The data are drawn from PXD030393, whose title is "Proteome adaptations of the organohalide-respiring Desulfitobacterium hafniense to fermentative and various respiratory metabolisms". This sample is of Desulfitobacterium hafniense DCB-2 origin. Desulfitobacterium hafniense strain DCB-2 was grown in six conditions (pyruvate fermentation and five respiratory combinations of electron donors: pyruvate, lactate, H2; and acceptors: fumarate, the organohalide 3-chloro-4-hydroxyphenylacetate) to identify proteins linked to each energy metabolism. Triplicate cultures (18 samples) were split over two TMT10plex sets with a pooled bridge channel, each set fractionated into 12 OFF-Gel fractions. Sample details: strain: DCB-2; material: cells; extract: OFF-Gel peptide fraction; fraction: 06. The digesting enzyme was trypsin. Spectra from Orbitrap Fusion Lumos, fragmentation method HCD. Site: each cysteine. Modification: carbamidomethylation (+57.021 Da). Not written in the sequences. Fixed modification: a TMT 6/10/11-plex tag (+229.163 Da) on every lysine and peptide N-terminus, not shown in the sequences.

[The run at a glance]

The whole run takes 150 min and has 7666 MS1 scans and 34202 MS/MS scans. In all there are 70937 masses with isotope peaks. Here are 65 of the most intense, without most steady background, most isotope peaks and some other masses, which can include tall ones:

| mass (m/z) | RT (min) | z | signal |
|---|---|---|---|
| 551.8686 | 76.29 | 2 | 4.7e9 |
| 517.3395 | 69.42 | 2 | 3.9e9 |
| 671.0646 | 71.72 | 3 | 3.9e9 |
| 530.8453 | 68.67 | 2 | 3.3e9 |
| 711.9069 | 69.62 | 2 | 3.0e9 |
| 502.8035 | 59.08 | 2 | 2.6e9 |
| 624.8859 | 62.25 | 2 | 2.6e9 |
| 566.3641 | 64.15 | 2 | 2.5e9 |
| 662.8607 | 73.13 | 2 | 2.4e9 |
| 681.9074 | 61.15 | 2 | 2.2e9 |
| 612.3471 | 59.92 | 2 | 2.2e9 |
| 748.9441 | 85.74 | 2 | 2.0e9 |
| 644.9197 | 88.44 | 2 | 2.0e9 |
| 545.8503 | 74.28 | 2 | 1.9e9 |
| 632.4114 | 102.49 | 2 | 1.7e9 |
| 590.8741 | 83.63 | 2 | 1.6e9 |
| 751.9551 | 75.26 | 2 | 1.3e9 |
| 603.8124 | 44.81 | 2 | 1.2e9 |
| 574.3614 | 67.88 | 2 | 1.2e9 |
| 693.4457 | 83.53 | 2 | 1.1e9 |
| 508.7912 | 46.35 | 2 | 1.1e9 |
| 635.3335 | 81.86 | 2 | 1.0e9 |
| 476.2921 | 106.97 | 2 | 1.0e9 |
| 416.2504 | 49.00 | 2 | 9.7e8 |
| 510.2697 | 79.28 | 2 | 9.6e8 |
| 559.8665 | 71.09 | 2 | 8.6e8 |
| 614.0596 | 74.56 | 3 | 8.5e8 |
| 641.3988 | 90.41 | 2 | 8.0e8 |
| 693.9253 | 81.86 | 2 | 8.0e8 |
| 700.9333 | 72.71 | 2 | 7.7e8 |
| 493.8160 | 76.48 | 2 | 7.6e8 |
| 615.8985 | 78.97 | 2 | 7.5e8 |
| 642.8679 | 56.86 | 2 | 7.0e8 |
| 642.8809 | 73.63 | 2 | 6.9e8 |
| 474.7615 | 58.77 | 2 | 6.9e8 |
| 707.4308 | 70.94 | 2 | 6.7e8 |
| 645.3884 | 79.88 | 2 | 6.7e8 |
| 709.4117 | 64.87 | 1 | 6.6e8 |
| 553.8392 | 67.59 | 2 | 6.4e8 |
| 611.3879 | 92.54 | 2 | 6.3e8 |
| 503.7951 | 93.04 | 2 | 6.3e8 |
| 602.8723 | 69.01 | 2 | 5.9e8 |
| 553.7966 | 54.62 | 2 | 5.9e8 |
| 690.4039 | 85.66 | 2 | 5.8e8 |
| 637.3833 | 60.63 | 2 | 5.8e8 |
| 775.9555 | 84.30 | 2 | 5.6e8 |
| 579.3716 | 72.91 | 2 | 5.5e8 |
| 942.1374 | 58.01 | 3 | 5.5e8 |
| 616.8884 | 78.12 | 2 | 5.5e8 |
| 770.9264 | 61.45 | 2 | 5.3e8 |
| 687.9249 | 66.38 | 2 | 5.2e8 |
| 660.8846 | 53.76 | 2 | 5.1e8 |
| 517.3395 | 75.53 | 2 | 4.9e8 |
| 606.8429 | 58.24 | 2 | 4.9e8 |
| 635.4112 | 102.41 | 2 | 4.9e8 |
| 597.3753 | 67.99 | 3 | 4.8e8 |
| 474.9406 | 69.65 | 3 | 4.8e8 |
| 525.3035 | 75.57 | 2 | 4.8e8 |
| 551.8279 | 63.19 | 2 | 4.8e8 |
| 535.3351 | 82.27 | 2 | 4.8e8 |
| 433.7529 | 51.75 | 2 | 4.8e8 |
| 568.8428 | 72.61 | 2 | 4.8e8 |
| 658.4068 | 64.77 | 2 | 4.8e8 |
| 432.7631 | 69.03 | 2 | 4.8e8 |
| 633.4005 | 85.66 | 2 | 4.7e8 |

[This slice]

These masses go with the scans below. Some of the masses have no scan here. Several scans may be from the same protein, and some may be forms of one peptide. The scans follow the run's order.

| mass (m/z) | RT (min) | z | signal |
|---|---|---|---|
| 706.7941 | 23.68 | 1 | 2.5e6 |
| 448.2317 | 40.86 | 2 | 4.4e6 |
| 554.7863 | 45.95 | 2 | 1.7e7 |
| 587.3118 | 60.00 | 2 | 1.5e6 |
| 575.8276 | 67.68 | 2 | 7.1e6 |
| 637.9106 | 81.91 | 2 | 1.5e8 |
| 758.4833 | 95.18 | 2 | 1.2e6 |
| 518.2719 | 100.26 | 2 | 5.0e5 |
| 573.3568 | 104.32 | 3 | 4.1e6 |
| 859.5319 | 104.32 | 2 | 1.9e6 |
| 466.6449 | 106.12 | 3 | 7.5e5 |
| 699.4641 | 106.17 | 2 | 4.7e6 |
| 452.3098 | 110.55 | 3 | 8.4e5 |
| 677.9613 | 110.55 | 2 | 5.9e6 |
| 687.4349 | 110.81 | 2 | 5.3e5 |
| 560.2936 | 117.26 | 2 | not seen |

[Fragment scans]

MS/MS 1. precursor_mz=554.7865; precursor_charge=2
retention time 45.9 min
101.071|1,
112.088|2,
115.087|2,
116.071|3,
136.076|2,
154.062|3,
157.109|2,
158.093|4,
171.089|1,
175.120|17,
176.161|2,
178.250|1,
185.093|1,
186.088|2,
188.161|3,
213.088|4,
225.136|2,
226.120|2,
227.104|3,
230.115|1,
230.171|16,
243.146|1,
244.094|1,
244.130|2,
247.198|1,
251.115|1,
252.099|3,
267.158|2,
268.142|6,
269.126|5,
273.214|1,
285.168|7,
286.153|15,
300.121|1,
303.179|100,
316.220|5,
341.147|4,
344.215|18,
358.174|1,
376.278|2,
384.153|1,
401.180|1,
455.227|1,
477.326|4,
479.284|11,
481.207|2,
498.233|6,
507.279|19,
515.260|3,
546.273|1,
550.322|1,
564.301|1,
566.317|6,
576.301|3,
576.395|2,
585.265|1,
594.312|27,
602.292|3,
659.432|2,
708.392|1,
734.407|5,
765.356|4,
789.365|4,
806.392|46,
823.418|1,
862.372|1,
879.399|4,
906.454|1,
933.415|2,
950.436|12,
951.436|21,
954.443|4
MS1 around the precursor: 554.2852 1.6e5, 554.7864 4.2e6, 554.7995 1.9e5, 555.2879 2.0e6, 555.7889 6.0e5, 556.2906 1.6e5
Sequences that fit:
1. NYSPDQR (almost certain)
Protein: Rhodanese domain protein (Dhaf_1508, B8FP35)
Explained peaks: 303.179 -> y_2 | 806.392 -> b_5 | 594.312 -> b_3 | 507.279 -> b_2 | 344.215 -> b_1 | 175.120 -> y_1 | 230.171 -> cleaved tag | 286.153 -> y_2-NH3 | 479.284 -> a_2 | 285.168 -> y_2-H2O | 498.233 -> y_4-NH3 | 566.317 -> a_3 | 316.220 -> a_1 | 158.093 -> y_1-NH3 | 213.088 -> PD internal | 765.356 -> y_6 | 789.365 -> b_5-NH3 | 341.147 -> PDQ internal | 576.301 -> b_3-H2O | 515.260 -> y_4 | 602.292 -> y_5 | 157.109 -> y_1-H2O | 112.088 -> imm R-NH3 | 136.076 -> imm Y | 401.180 -> y_3-NH3 | 101.071 -> imm Q | 185.093 -> SP internal | 546.273 -> parent-NH3++ | 244.094 -> DQ internal | 585.265 -> y_5-NH3 | 300.121 -> SPD internal

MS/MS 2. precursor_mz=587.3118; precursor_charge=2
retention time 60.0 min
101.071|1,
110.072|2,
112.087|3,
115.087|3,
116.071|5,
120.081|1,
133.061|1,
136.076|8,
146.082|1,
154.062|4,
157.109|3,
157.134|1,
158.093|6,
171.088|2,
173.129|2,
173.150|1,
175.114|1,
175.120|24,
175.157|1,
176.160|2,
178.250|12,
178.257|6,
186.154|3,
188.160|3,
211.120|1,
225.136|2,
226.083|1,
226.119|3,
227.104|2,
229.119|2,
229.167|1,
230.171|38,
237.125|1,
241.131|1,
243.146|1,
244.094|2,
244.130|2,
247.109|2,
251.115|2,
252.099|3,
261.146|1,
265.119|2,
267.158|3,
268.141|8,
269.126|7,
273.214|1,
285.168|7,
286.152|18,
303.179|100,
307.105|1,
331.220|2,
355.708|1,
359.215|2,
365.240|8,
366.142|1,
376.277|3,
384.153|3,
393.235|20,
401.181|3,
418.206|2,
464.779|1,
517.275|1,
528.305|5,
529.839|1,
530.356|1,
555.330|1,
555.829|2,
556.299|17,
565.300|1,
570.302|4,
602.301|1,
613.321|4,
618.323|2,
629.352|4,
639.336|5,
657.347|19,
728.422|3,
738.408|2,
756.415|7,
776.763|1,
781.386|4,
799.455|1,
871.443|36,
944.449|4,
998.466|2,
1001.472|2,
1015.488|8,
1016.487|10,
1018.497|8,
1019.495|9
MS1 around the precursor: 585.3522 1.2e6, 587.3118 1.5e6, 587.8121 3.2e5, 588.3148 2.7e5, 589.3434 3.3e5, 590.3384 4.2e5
Sequences that fit:
1. YYTVDQR (almost certain)
Protein: o-succinylbenzoate synthase (menC, B8FTZ2)
Explained peaks: 303.179 -> y_2 | 230.171 -> cleaved tag | 871.443 -> b_5 | 175.120 -> y_1 | 393.235 -> b_1 | 657.347 -> b_3 | 286.152 -> y_2-NH3 | 556.299 -> b_2 | 365.240 -> a_1 | 136.076 -> imm Y | 285.168 -> y_2-H2O | 756.415 -> b_4 | 158.093 -> y_1-NH3 | 639.336 -> b_3-H2O | 528.305 -> a_2 | 781.386 -> y_6 | 629.352 -> a_3 | 401.181 -> y_3-NH3 | 112.087 -> imm R-NH3 | 728.422 -> a_4 | 157.109 -> y_1-H2O | 618.323 -> y_5 | 738.408 -> b_4-H2O | 244.094 -> DQ internal | 265.119 -> YT internal | 247.109 -> YT-H2O internal | 418.206 -> y_3 | 101.071 -> imm Q | 237.125 -> YT-CO internal | 517.275 -> y_4

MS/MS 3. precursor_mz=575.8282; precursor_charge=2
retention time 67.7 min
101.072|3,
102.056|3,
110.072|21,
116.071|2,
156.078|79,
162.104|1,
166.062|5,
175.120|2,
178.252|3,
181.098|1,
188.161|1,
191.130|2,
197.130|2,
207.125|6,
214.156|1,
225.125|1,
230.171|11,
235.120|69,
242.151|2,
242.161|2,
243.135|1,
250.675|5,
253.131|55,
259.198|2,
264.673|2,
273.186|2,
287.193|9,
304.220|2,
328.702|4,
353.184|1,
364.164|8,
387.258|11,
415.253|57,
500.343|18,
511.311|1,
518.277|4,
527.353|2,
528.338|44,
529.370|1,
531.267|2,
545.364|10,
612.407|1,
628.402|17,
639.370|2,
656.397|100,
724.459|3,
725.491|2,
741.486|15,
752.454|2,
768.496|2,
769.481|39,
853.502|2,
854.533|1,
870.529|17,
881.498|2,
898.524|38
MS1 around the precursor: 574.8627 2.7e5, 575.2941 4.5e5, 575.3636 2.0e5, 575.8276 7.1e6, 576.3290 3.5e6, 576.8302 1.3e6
Sequences that fit:
1. GQIQLEPH (almost certain)
Protein: Uncharacterized protein (Dhaf_3235, B8G1K1)
Explained peaks: 656.397 -> b_4 | 156.078 -> y_1 | 235.120 -> y_2-H2O | 415.253 -> b_2 | 253.131 -> y_2 | 528.338 -> b_3 | 769.481 -> b_5 | 898.524 -> b_6 | 110.072 -> imm H | 500.343 -> a_3 | 628.402 -> a_4 | 870.529 -> a_6 | 741.486 -> a_5 | 387.258 -> a_2 | 230.171 -> cleaved tag | 287.193 -> b_1 | 364.164 -> y_3-H2O | 101.072 -> imm Q | 102.056 -> imm E | 242.151 -> QI internal | 639.370 -> b_4-NH3 | 881.498 -> b_6-NH3 | 752.454 -> b_5-NH3 | 259.198 -> a_1 | 243.135 -> LE internal | 511.311 -> b_3-NH3 | 225.125 -> LE-H2O internal | 214.156 -> QI-CO internal

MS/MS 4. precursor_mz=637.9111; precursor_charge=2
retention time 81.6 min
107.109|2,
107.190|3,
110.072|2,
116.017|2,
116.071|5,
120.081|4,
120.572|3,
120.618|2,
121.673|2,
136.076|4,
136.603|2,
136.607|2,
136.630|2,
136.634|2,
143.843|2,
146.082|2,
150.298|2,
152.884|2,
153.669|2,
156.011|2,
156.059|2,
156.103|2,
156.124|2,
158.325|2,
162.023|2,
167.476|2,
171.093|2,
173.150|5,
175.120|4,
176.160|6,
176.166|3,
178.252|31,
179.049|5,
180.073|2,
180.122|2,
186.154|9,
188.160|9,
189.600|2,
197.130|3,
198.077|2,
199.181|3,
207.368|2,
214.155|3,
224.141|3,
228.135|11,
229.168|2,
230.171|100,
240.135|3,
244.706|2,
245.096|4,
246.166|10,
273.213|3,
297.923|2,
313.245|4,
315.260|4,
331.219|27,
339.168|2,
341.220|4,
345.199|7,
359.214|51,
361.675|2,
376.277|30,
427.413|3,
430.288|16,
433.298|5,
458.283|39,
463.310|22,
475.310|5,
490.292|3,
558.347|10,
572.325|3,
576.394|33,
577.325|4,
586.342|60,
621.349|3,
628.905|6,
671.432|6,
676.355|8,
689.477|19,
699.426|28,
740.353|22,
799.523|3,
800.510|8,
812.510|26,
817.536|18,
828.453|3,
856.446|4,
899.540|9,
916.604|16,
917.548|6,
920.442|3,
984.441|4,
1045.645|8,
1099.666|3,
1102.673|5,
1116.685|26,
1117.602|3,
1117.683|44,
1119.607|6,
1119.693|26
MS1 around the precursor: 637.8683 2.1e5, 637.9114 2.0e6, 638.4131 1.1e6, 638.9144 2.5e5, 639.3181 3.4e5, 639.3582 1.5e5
Sequences that fit:
1. EVQILSK (almost certain)
Protein: Lysine--tRNA ligase (lysS, B8FZE8)
Explained peaks: 230.171 -> cleaved tag | 586.342 -> b_3 | 359.214 -> b_1 | 458.283 -> b_2 | 576.394 -> y_3 | 376.277 -> y_1 | 699.426 -> b_4 | 331.219 -> a_1 | 812.510 -> b_5 | 463.310 -> y_2 | 689.477 -> y_4 | 817.536 -> y_5 | 916.604 -> y_6 | 430.288 -> a_2 | 228.135 -> VQ internal | 558.347 -> a_3 | 899.540 -> b_6 | 800.510 -> y_5-NH3 | 628.905 -> parent-H2O++ | 671.432 -> a_4 | 341.220 -> VQI internal | 799.523 -> y_5-H2O

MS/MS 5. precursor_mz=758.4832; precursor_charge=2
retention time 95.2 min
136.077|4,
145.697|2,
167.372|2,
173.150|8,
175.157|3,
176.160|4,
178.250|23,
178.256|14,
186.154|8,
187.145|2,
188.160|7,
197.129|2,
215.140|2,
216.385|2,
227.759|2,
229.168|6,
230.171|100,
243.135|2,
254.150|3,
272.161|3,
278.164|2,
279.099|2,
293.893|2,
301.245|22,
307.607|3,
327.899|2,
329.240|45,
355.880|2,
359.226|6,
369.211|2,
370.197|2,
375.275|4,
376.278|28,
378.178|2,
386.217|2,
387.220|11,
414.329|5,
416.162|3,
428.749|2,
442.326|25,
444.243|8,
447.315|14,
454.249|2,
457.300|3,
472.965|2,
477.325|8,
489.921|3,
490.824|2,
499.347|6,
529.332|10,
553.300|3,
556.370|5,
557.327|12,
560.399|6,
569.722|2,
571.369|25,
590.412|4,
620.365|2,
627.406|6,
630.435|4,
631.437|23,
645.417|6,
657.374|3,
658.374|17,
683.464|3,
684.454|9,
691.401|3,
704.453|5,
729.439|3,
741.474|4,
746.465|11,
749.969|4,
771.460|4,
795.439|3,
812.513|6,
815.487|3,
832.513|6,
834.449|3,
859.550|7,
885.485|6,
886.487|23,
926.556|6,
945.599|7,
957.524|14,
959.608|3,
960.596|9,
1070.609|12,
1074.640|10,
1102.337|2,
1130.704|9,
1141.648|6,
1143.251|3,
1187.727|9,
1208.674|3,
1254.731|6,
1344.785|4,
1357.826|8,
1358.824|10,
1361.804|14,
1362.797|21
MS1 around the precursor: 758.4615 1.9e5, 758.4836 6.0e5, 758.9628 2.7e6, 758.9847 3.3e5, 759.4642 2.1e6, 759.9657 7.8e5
Sequences that fit:
1. VIEIQNLTK (almost certain)
Protein: ABC transporter related (Dhaf_2922, B8FYM2)
Explained peaks: 230.171 -> cleaved tag | 329.240 -> b_1 | 376.278 -> y_1 | 442.326 -> b_2 | 571.369 -> b_3 | 301.245 -> a_1 | 1074.640 -> y_7 | 684.454 -> b_4 | 1187.727 -> y_8 | 477.325 -> y_2 | 945.599 -> y_6 | 926.556 -> b_6 | 812.513 -> b_5 | 832.513 -> y_5 | 704.453 -> y_4 | 414.329 -> a_2 | 749.969 -> parent-NH3++ | 590.412 -> y_3 | 815.487 -> y_5-NH3

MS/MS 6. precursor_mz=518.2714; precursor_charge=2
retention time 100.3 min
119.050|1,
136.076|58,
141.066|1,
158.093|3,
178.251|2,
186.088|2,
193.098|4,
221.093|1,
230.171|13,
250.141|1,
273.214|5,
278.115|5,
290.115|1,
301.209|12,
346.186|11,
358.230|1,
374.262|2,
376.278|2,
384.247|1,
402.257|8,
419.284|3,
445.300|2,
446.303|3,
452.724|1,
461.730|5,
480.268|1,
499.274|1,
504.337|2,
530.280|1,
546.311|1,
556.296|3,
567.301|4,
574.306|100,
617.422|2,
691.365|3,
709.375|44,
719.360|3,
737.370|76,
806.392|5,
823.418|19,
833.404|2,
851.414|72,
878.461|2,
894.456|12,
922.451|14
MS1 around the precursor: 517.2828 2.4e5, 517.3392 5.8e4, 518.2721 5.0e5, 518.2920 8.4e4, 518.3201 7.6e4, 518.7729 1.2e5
Sequences that fit: no confident match

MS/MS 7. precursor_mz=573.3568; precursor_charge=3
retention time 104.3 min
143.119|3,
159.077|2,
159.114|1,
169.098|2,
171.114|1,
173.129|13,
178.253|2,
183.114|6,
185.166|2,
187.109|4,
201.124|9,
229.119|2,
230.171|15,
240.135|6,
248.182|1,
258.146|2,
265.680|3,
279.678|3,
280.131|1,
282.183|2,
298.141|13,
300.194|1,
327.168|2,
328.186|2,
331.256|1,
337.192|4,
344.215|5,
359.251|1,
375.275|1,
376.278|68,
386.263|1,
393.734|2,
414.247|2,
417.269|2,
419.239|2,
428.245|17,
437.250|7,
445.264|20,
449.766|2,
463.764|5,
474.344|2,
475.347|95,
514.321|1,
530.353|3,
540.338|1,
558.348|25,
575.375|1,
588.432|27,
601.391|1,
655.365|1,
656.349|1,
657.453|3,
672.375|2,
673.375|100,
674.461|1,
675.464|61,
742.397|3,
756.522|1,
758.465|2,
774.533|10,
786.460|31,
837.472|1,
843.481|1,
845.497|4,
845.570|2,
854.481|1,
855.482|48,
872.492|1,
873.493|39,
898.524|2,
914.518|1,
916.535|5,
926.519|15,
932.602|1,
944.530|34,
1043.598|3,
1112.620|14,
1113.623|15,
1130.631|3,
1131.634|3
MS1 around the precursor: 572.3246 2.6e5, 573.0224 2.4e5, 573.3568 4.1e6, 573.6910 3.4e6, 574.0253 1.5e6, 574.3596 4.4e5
Sequences that fit:
1. NTLDLSAVSLVK (almost certain)
Protein: Phospho-2-dehydro-3-deoxyheptonate aldolase (Dhaf_1152, B8G0Z6)
Explained peaks: 673.375 -> b_4 | 475.347 -> y_2 | 376.278 -> y_1 | 675.464 -> y_4 | 855.482 -> b_6-H2O | 873.493 -> b_6 | 944.530 -> b_7 | 786.460 -> b_5 | 588.432 -> y_3 | 558.348 -> b_3 | 445.264 -> b_2 | 230.171 -> cleaved tag | 926.519 -> b_7-H2O | 1113.623 -> b_9-H2O isotope | 1112.620 -> b_9-H2O | 173.129 -> LS-CO internal | 774.533 -> y_5 | 201.124 -> LS internal | 183.114 -> LS-H2O internal | 240.135 -> SAV-H2O internal | 344.215 -> b_1 | 916.535 -> a_7 | 187.109 -> VS internal | 845.497 -> a_6 | 1043.598 -> b_8 | 143.119 -> AV-CO internal | 657.453 -> y_4-H2O | 530.353 -> a_3 | 1131.634 -> b_9 isotope | 1130.631 -> b_9 | 159.077 -> SA internal | 845.570 -> y_6 | 169.098 -> VS-H2O internal | 417.269 -> a_2 | 258.146 -> SAV internal | 282.183 -> VSL-H2O internal | 229.119 -> LD internal | 758.465 -> a_5 | 540.338 -> b_3-H2O | 359.251 -> y_1-NH3 | 932.602 -> y_7 | 159.114 -> VS-CO internal | 171.114 -> AV internal | 756.522 -> y_5-H2O | 655.365 -> b_4-H2O | 656.349 -> b_4-NH3 | 300.194 -> VSL internal

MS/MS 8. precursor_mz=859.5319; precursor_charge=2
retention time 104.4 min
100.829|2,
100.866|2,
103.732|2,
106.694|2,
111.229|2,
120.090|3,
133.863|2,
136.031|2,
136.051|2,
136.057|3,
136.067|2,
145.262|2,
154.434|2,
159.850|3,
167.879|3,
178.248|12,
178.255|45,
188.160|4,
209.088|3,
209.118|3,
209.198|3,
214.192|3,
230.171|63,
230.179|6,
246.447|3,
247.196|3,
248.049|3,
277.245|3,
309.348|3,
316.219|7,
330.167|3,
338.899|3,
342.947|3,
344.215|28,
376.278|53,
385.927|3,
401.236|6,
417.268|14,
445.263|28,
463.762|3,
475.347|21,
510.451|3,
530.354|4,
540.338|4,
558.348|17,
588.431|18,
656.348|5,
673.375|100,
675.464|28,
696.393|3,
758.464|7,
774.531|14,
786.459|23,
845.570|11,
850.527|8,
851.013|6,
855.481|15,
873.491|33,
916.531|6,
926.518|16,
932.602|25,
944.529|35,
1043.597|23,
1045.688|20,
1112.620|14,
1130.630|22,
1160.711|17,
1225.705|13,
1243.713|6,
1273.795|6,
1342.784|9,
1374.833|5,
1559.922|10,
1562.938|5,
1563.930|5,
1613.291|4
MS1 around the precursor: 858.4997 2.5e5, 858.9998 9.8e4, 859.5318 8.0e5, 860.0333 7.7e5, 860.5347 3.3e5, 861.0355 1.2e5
The same neutral mass as scan 7, in a different charge state and at about the same time. Shared peaks include scan 7's b_9, y_1, y_2, y_3, y_4, y_5, y_6 and y_7.
Sequences that fit:
1. NTLDLSAVSLVK (almost certain)
Protein: Phospho-2-dehydro-3-deoxyheptonate aldolase (Dhaf_1152, B8G0Z6)
Explained peaks: 673.375 -> b_4 | 230.171 -> cleaved tag | 376.278 -> y_1 | 944.529 -> b_7 | 873.491 -> b_6 | 675.464 -> y_4 | 445.263 -> b_2 | 344.215 -> b_1 | 932.602 -> y_7 | 786.459 -> b_5 | 1043.597 -> b_8 | 1130.630 -> b_9 | 475.347 -> y_2 | 1045.688 -> y_8 | 588.431 -> y_3 | 558.348 -> b_3 | 1160.711 -> y_9 | 926.518 -> b_7-H2O | 855.481 -> b_6-H2O | 1112.620 -> b_9-H2O | 774.531 -> y_5 | 417.268 -> a_2 | 1225.705 -> b_10-H2O | 845.570 -> y_6 | 1342.784 -> b_11 | 850.527 -> parent-H2O++ | 758.464 -> a_5 | 316.219 -> a_1 | 851.013 -> parent-NH3++ | 1273.795 -> y_10 | 916.531 -> a_7 | 1243.713 -> b_10 | 656.348 -> b_4-NH3 | 540.338 -> b_3-H2O | 530.354 -> a_3 | 330.167 -> TLD internal

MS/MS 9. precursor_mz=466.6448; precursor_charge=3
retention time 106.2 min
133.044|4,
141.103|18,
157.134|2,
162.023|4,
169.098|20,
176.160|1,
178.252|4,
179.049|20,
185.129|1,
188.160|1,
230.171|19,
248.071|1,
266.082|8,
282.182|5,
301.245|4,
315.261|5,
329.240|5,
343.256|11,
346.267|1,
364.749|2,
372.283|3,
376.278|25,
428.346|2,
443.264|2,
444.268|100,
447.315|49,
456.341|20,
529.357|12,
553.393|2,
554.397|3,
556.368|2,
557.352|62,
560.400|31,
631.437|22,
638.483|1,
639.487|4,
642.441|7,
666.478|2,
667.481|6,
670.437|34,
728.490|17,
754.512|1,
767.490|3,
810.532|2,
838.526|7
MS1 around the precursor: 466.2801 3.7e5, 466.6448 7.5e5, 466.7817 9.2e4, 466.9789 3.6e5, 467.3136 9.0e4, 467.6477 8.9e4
Sequences that fit:
1. VDIIPALAK (almost certain)
Protein: Phospho-2-dehydro-3-deoxyheptonate aldolase (Dhaf_1152, B8G0Z6)
Explained peaks: 444.268 -> b_2 | 557.352 -> b_3 | 447.315 -> y_2 | 670.437 -> b_4 | 560.400 -> y_3 | 376.278 -> y_1 | 631.437 -> y_4 | 169.098 -> PA internal | 230.171 -> cleaved tag | 141.103 -> PA-CO internal | 728.490 -> y_5 | 529.357 -> a_3 | 642.441 -> a_4 | 838.526 -> b_6 | 329.240 -> b_1 | 282.182 -> IPA internal | 301.245 -> a_1 | 767.490 -> b_5 | 364.749 -> y_5++ | 810.532 -> a_6 | 157.134 -> AL-CO internal | 185.129 -> AL internal

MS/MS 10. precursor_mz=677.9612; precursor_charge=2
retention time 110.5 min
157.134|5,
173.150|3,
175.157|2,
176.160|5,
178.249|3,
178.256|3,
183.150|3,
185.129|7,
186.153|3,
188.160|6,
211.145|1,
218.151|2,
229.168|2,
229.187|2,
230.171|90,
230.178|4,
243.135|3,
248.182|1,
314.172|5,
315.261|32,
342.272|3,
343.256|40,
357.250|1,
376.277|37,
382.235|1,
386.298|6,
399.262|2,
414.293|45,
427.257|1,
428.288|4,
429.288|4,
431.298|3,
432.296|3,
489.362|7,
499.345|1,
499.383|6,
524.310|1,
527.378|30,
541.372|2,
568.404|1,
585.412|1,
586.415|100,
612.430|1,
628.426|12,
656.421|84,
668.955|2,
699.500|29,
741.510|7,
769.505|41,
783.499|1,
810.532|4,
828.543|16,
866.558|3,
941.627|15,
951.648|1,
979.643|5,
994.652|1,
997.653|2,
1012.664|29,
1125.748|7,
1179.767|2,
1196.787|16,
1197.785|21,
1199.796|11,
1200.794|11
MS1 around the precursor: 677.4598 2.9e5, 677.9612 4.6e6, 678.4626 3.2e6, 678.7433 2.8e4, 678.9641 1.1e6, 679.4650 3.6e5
Sequences that fit:
1. IALELPLK (almost certain)
Protein: Lysine--tRNA ligase (lysS, B8FZE8)
Explained peaks: 586.415 -> y_3 | 230.171 -> cleaved tag | 656.421 -> b_4 | 414.293 -> b_2 | 769.505 -> b_5 | 343.256 -> b_1 | 376.277 -> y_1 | 315.261 -> a_1 | 527.378 -> b_3 | 1012.664 -> y_7 | 699.500 -> y_4 | 828.543 -> y_5 | 941.627 -> y_6 | 628.426 -> a_4 | 741.510 -> a_5 | 489.362 -> y_2 | 185.129 -> AL internal | 386.298 -> a_2 | 499.383 -> a_3 | 314.172 -> ALE internal | 157.134 -> AL-CO internal | 979.643 -> b_7 | 810.532 -> y_5-H2O | 866.558 -> b_6 | 183.150 -> LP-CO internal | 243.135 -> LE internal | 668.955 -> parent-H2O++ | 951.648 -> a_7 | 211.145 -> LP internal | 427.257 -> ALEL internal | 568.404 -> y_3-H2O | 994.652 -> y_7-H2O

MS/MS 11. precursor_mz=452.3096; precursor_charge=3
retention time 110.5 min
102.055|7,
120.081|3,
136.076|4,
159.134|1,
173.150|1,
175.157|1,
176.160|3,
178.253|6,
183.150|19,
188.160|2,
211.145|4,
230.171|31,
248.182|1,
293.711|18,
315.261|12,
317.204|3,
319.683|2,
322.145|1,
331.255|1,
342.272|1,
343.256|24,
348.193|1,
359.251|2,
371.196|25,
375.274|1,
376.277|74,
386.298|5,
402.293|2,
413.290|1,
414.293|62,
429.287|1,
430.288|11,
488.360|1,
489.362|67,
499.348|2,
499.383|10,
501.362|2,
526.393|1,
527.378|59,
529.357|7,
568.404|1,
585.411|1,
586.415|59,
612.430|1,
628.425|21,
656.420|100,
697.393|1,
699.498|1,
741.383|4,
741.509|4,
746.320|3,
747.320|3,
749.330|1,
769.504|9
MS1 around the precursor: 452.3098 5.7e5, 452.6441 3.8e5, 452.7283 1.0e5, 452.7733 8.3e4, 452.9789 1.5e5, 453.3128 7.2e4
Same neutral mass as scan 10, at another charge and at about the same time. Shared peaks include scan 10's b_2, b_3, b_4, b_5, y_1, y_2, y_3 and y_4.
Sequences that fit:
1. IALELPLK (almost certain)
Protein: Lysine--tRNA ligase (lysS, B8FZE8)
Explained peaks: 656.420 -> b_4 | 376.277 -> y_1 | 489.362 -> y_2 | 414.293 -> b_2 | 527.378 -> b_3 | 586.415 -> y_3 | 230.171 -> cleaved tag | 343.256 -> b_1 | 628.425 -> a_4 | 183.150 -> LP-CO internal | 293.711 -> y_3++ | 315.261 -> a_1 | 499.383 -> a_3 | 769.504 -> b_5 | 102.055 -> imm E | 386.298 -> a_2 | 211.145 -> LP internal | 741.509 -> a_5 | 359.251 -> y_1-NH3 | 699.498 -> y_4 | 568.404 -> y_3-H2O

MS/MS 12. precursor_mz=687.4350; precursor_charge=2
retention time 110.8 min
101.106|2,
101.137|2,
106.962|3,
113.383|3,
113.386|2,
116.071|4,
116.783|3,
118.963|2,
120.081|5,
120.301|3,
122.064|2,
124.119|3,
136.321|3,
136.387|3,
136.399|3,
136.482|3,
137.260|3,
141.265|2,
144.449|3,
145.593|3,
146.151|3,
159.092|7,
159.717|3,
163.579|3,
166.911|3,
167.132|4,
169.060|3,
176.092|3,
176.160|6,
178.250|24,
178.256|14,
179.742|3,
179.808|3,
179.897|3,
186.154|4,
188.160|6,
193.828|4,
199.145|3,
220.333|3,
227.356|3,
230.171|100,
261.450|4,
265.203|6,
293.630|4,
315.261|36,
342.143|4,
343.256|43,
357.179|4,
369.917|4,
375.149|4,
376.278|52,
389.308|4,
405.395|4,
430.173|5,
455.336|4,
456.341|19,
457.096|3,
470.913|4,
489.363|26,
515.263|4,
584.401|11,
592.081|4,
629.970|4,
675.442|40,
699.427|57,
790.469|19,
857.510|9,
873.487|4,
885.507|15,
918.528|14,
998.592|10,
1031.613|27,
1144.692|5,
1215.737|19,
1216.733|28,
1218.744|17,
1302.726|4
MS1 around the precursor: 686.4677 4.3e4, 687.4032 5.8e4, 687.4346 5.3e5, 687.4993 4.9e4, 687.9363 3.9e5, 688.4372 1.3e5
Sequences that fit:
1. ILQDWLK (almost certain)
Protein: Uncharacterized protein (Dhaf_3235, B8G1K1)
Explained peaks: 230.171 -> cleaved tag | 699.427 -> b_4 | 376.278 -> y_1 | 343.256 -> b_1 | 675.442 -> y_3 | 315.261 -> a_1 | 1031.613 -> y_6 | 489.363 -> y_2 | 790.469 -> y_4 | 456.341 -> b_2 | 885.507 -> b_5 | 918.528 -> y_5 | 584.401 -> b_3 | 998.592 -> b_6 | 857.510 -> a_5 | 159.092 -> imm W | 430.173 -> QDW internal | 357.179 -> LQD internal

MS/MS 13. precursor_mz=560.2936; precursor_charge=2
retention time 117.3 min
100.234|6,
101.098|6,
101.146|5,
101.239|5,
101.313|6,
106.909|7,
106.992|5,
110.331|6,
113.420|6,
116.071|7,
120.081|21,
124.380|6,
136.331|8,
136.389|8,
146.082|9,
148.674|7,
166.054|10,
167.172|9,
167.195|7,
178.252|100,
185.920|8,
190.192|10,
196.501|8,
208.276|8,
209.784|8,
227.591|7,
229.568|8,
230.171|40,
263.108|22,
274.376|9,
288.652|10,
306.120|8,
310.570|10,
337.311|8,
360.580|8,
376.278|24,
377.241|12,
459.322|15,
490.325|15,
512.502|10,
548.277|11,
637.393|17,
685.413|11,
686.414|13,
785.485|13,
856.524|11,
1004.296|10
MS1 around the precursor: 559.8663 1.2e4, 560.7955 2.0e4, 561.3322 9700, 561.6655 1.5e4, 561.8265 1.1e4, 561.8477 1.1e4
Sequences that fit:
1. FLFYGPM(ox) (almost certain)
Protein: ABC transporter related (Dhaf_3313, B8G2I1)
Explained peaks: 230.171 -> cleaved tag | 263.108 -> y_2 | 120.081 -> imm F | 637.393 -> b_3 | 490.325 -> b_2 | 377.241 -> b_1 | 166.054 -> y_1

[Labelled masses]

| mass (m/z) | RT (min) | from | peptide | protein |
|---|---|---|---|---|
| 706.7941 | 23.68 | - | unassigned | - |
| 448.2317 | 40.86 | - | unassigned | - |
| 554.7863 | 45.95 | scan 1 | NYSPDQR | Rhodanese domain protein (B8FP35) |
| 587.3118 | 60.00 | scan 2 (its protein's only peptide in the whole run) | YYTVDQR | menC (rests on one peptide) |
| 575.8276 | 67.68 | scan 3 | GQIQLEPH | Uncharacterized protein (B8G1K1) |
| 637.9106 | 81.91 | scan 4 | EVQILSK | lysS |
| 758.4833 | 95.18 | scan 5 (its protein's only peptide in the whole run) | VIEIQNLTK | ABC transporter related (B8FYM2) (rests on one peptide) |
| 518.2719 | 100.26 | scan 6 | unassigned | - |
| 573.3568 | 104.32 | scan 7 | NTLDLSAVSLVK | Phospho-2-dehydro-3-deoxyheptonate aldolase (B8G0Z6) |
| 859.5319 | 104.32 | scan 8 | NTLDLSAVSLVK | Phospho-2-dehydro-3-deoxyheptonate aldolase (B8G0Z6) |
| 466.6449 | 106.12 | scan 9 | VDIIPALAK | Phospho-2-dehydro-3-deoxyheptonate aldolase (B8G0Z6) |
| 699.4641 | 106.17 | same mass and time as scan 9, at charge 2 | VDIIPALAK | Phospho-2-dehydro-3-deoxyheptonate aldolase (B8G0Z6) |
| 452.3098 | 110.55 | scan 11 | IALELPLK | lysS |
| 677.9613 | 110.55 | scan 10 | IALELPLK | lysS |
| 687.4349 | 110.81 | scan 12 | ILQDWLK | Uncharacterized protein (B8G1K1) |
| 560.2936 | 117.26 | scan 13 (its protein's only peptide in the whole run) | FLFYGPM(ox) | ABC transporter related (B8G2I1) (rests on one peptide) |

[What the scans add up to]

- Scans 3 and 12: 2 peptides of Uncharacterized protein (Dhaf_3235, B8G1K1). These scans cover residues 166-172 and 185-192 of its 225 residues.
- Scans 4, 10 and 11: 2 peptides of Lysine--tRNA ligase (lysS, B8FZE8). These scans cover residues 124-130 and 220-227 of its 488 residues.
- Scans 7, 8 and 9: 2 peptides of Phospho-2-dehydro-3-deoxyheptonate aldolase (Dhaf_1152, B8G0Z6). These scans cover residues 180-191 and 209-217 of its 275 residues.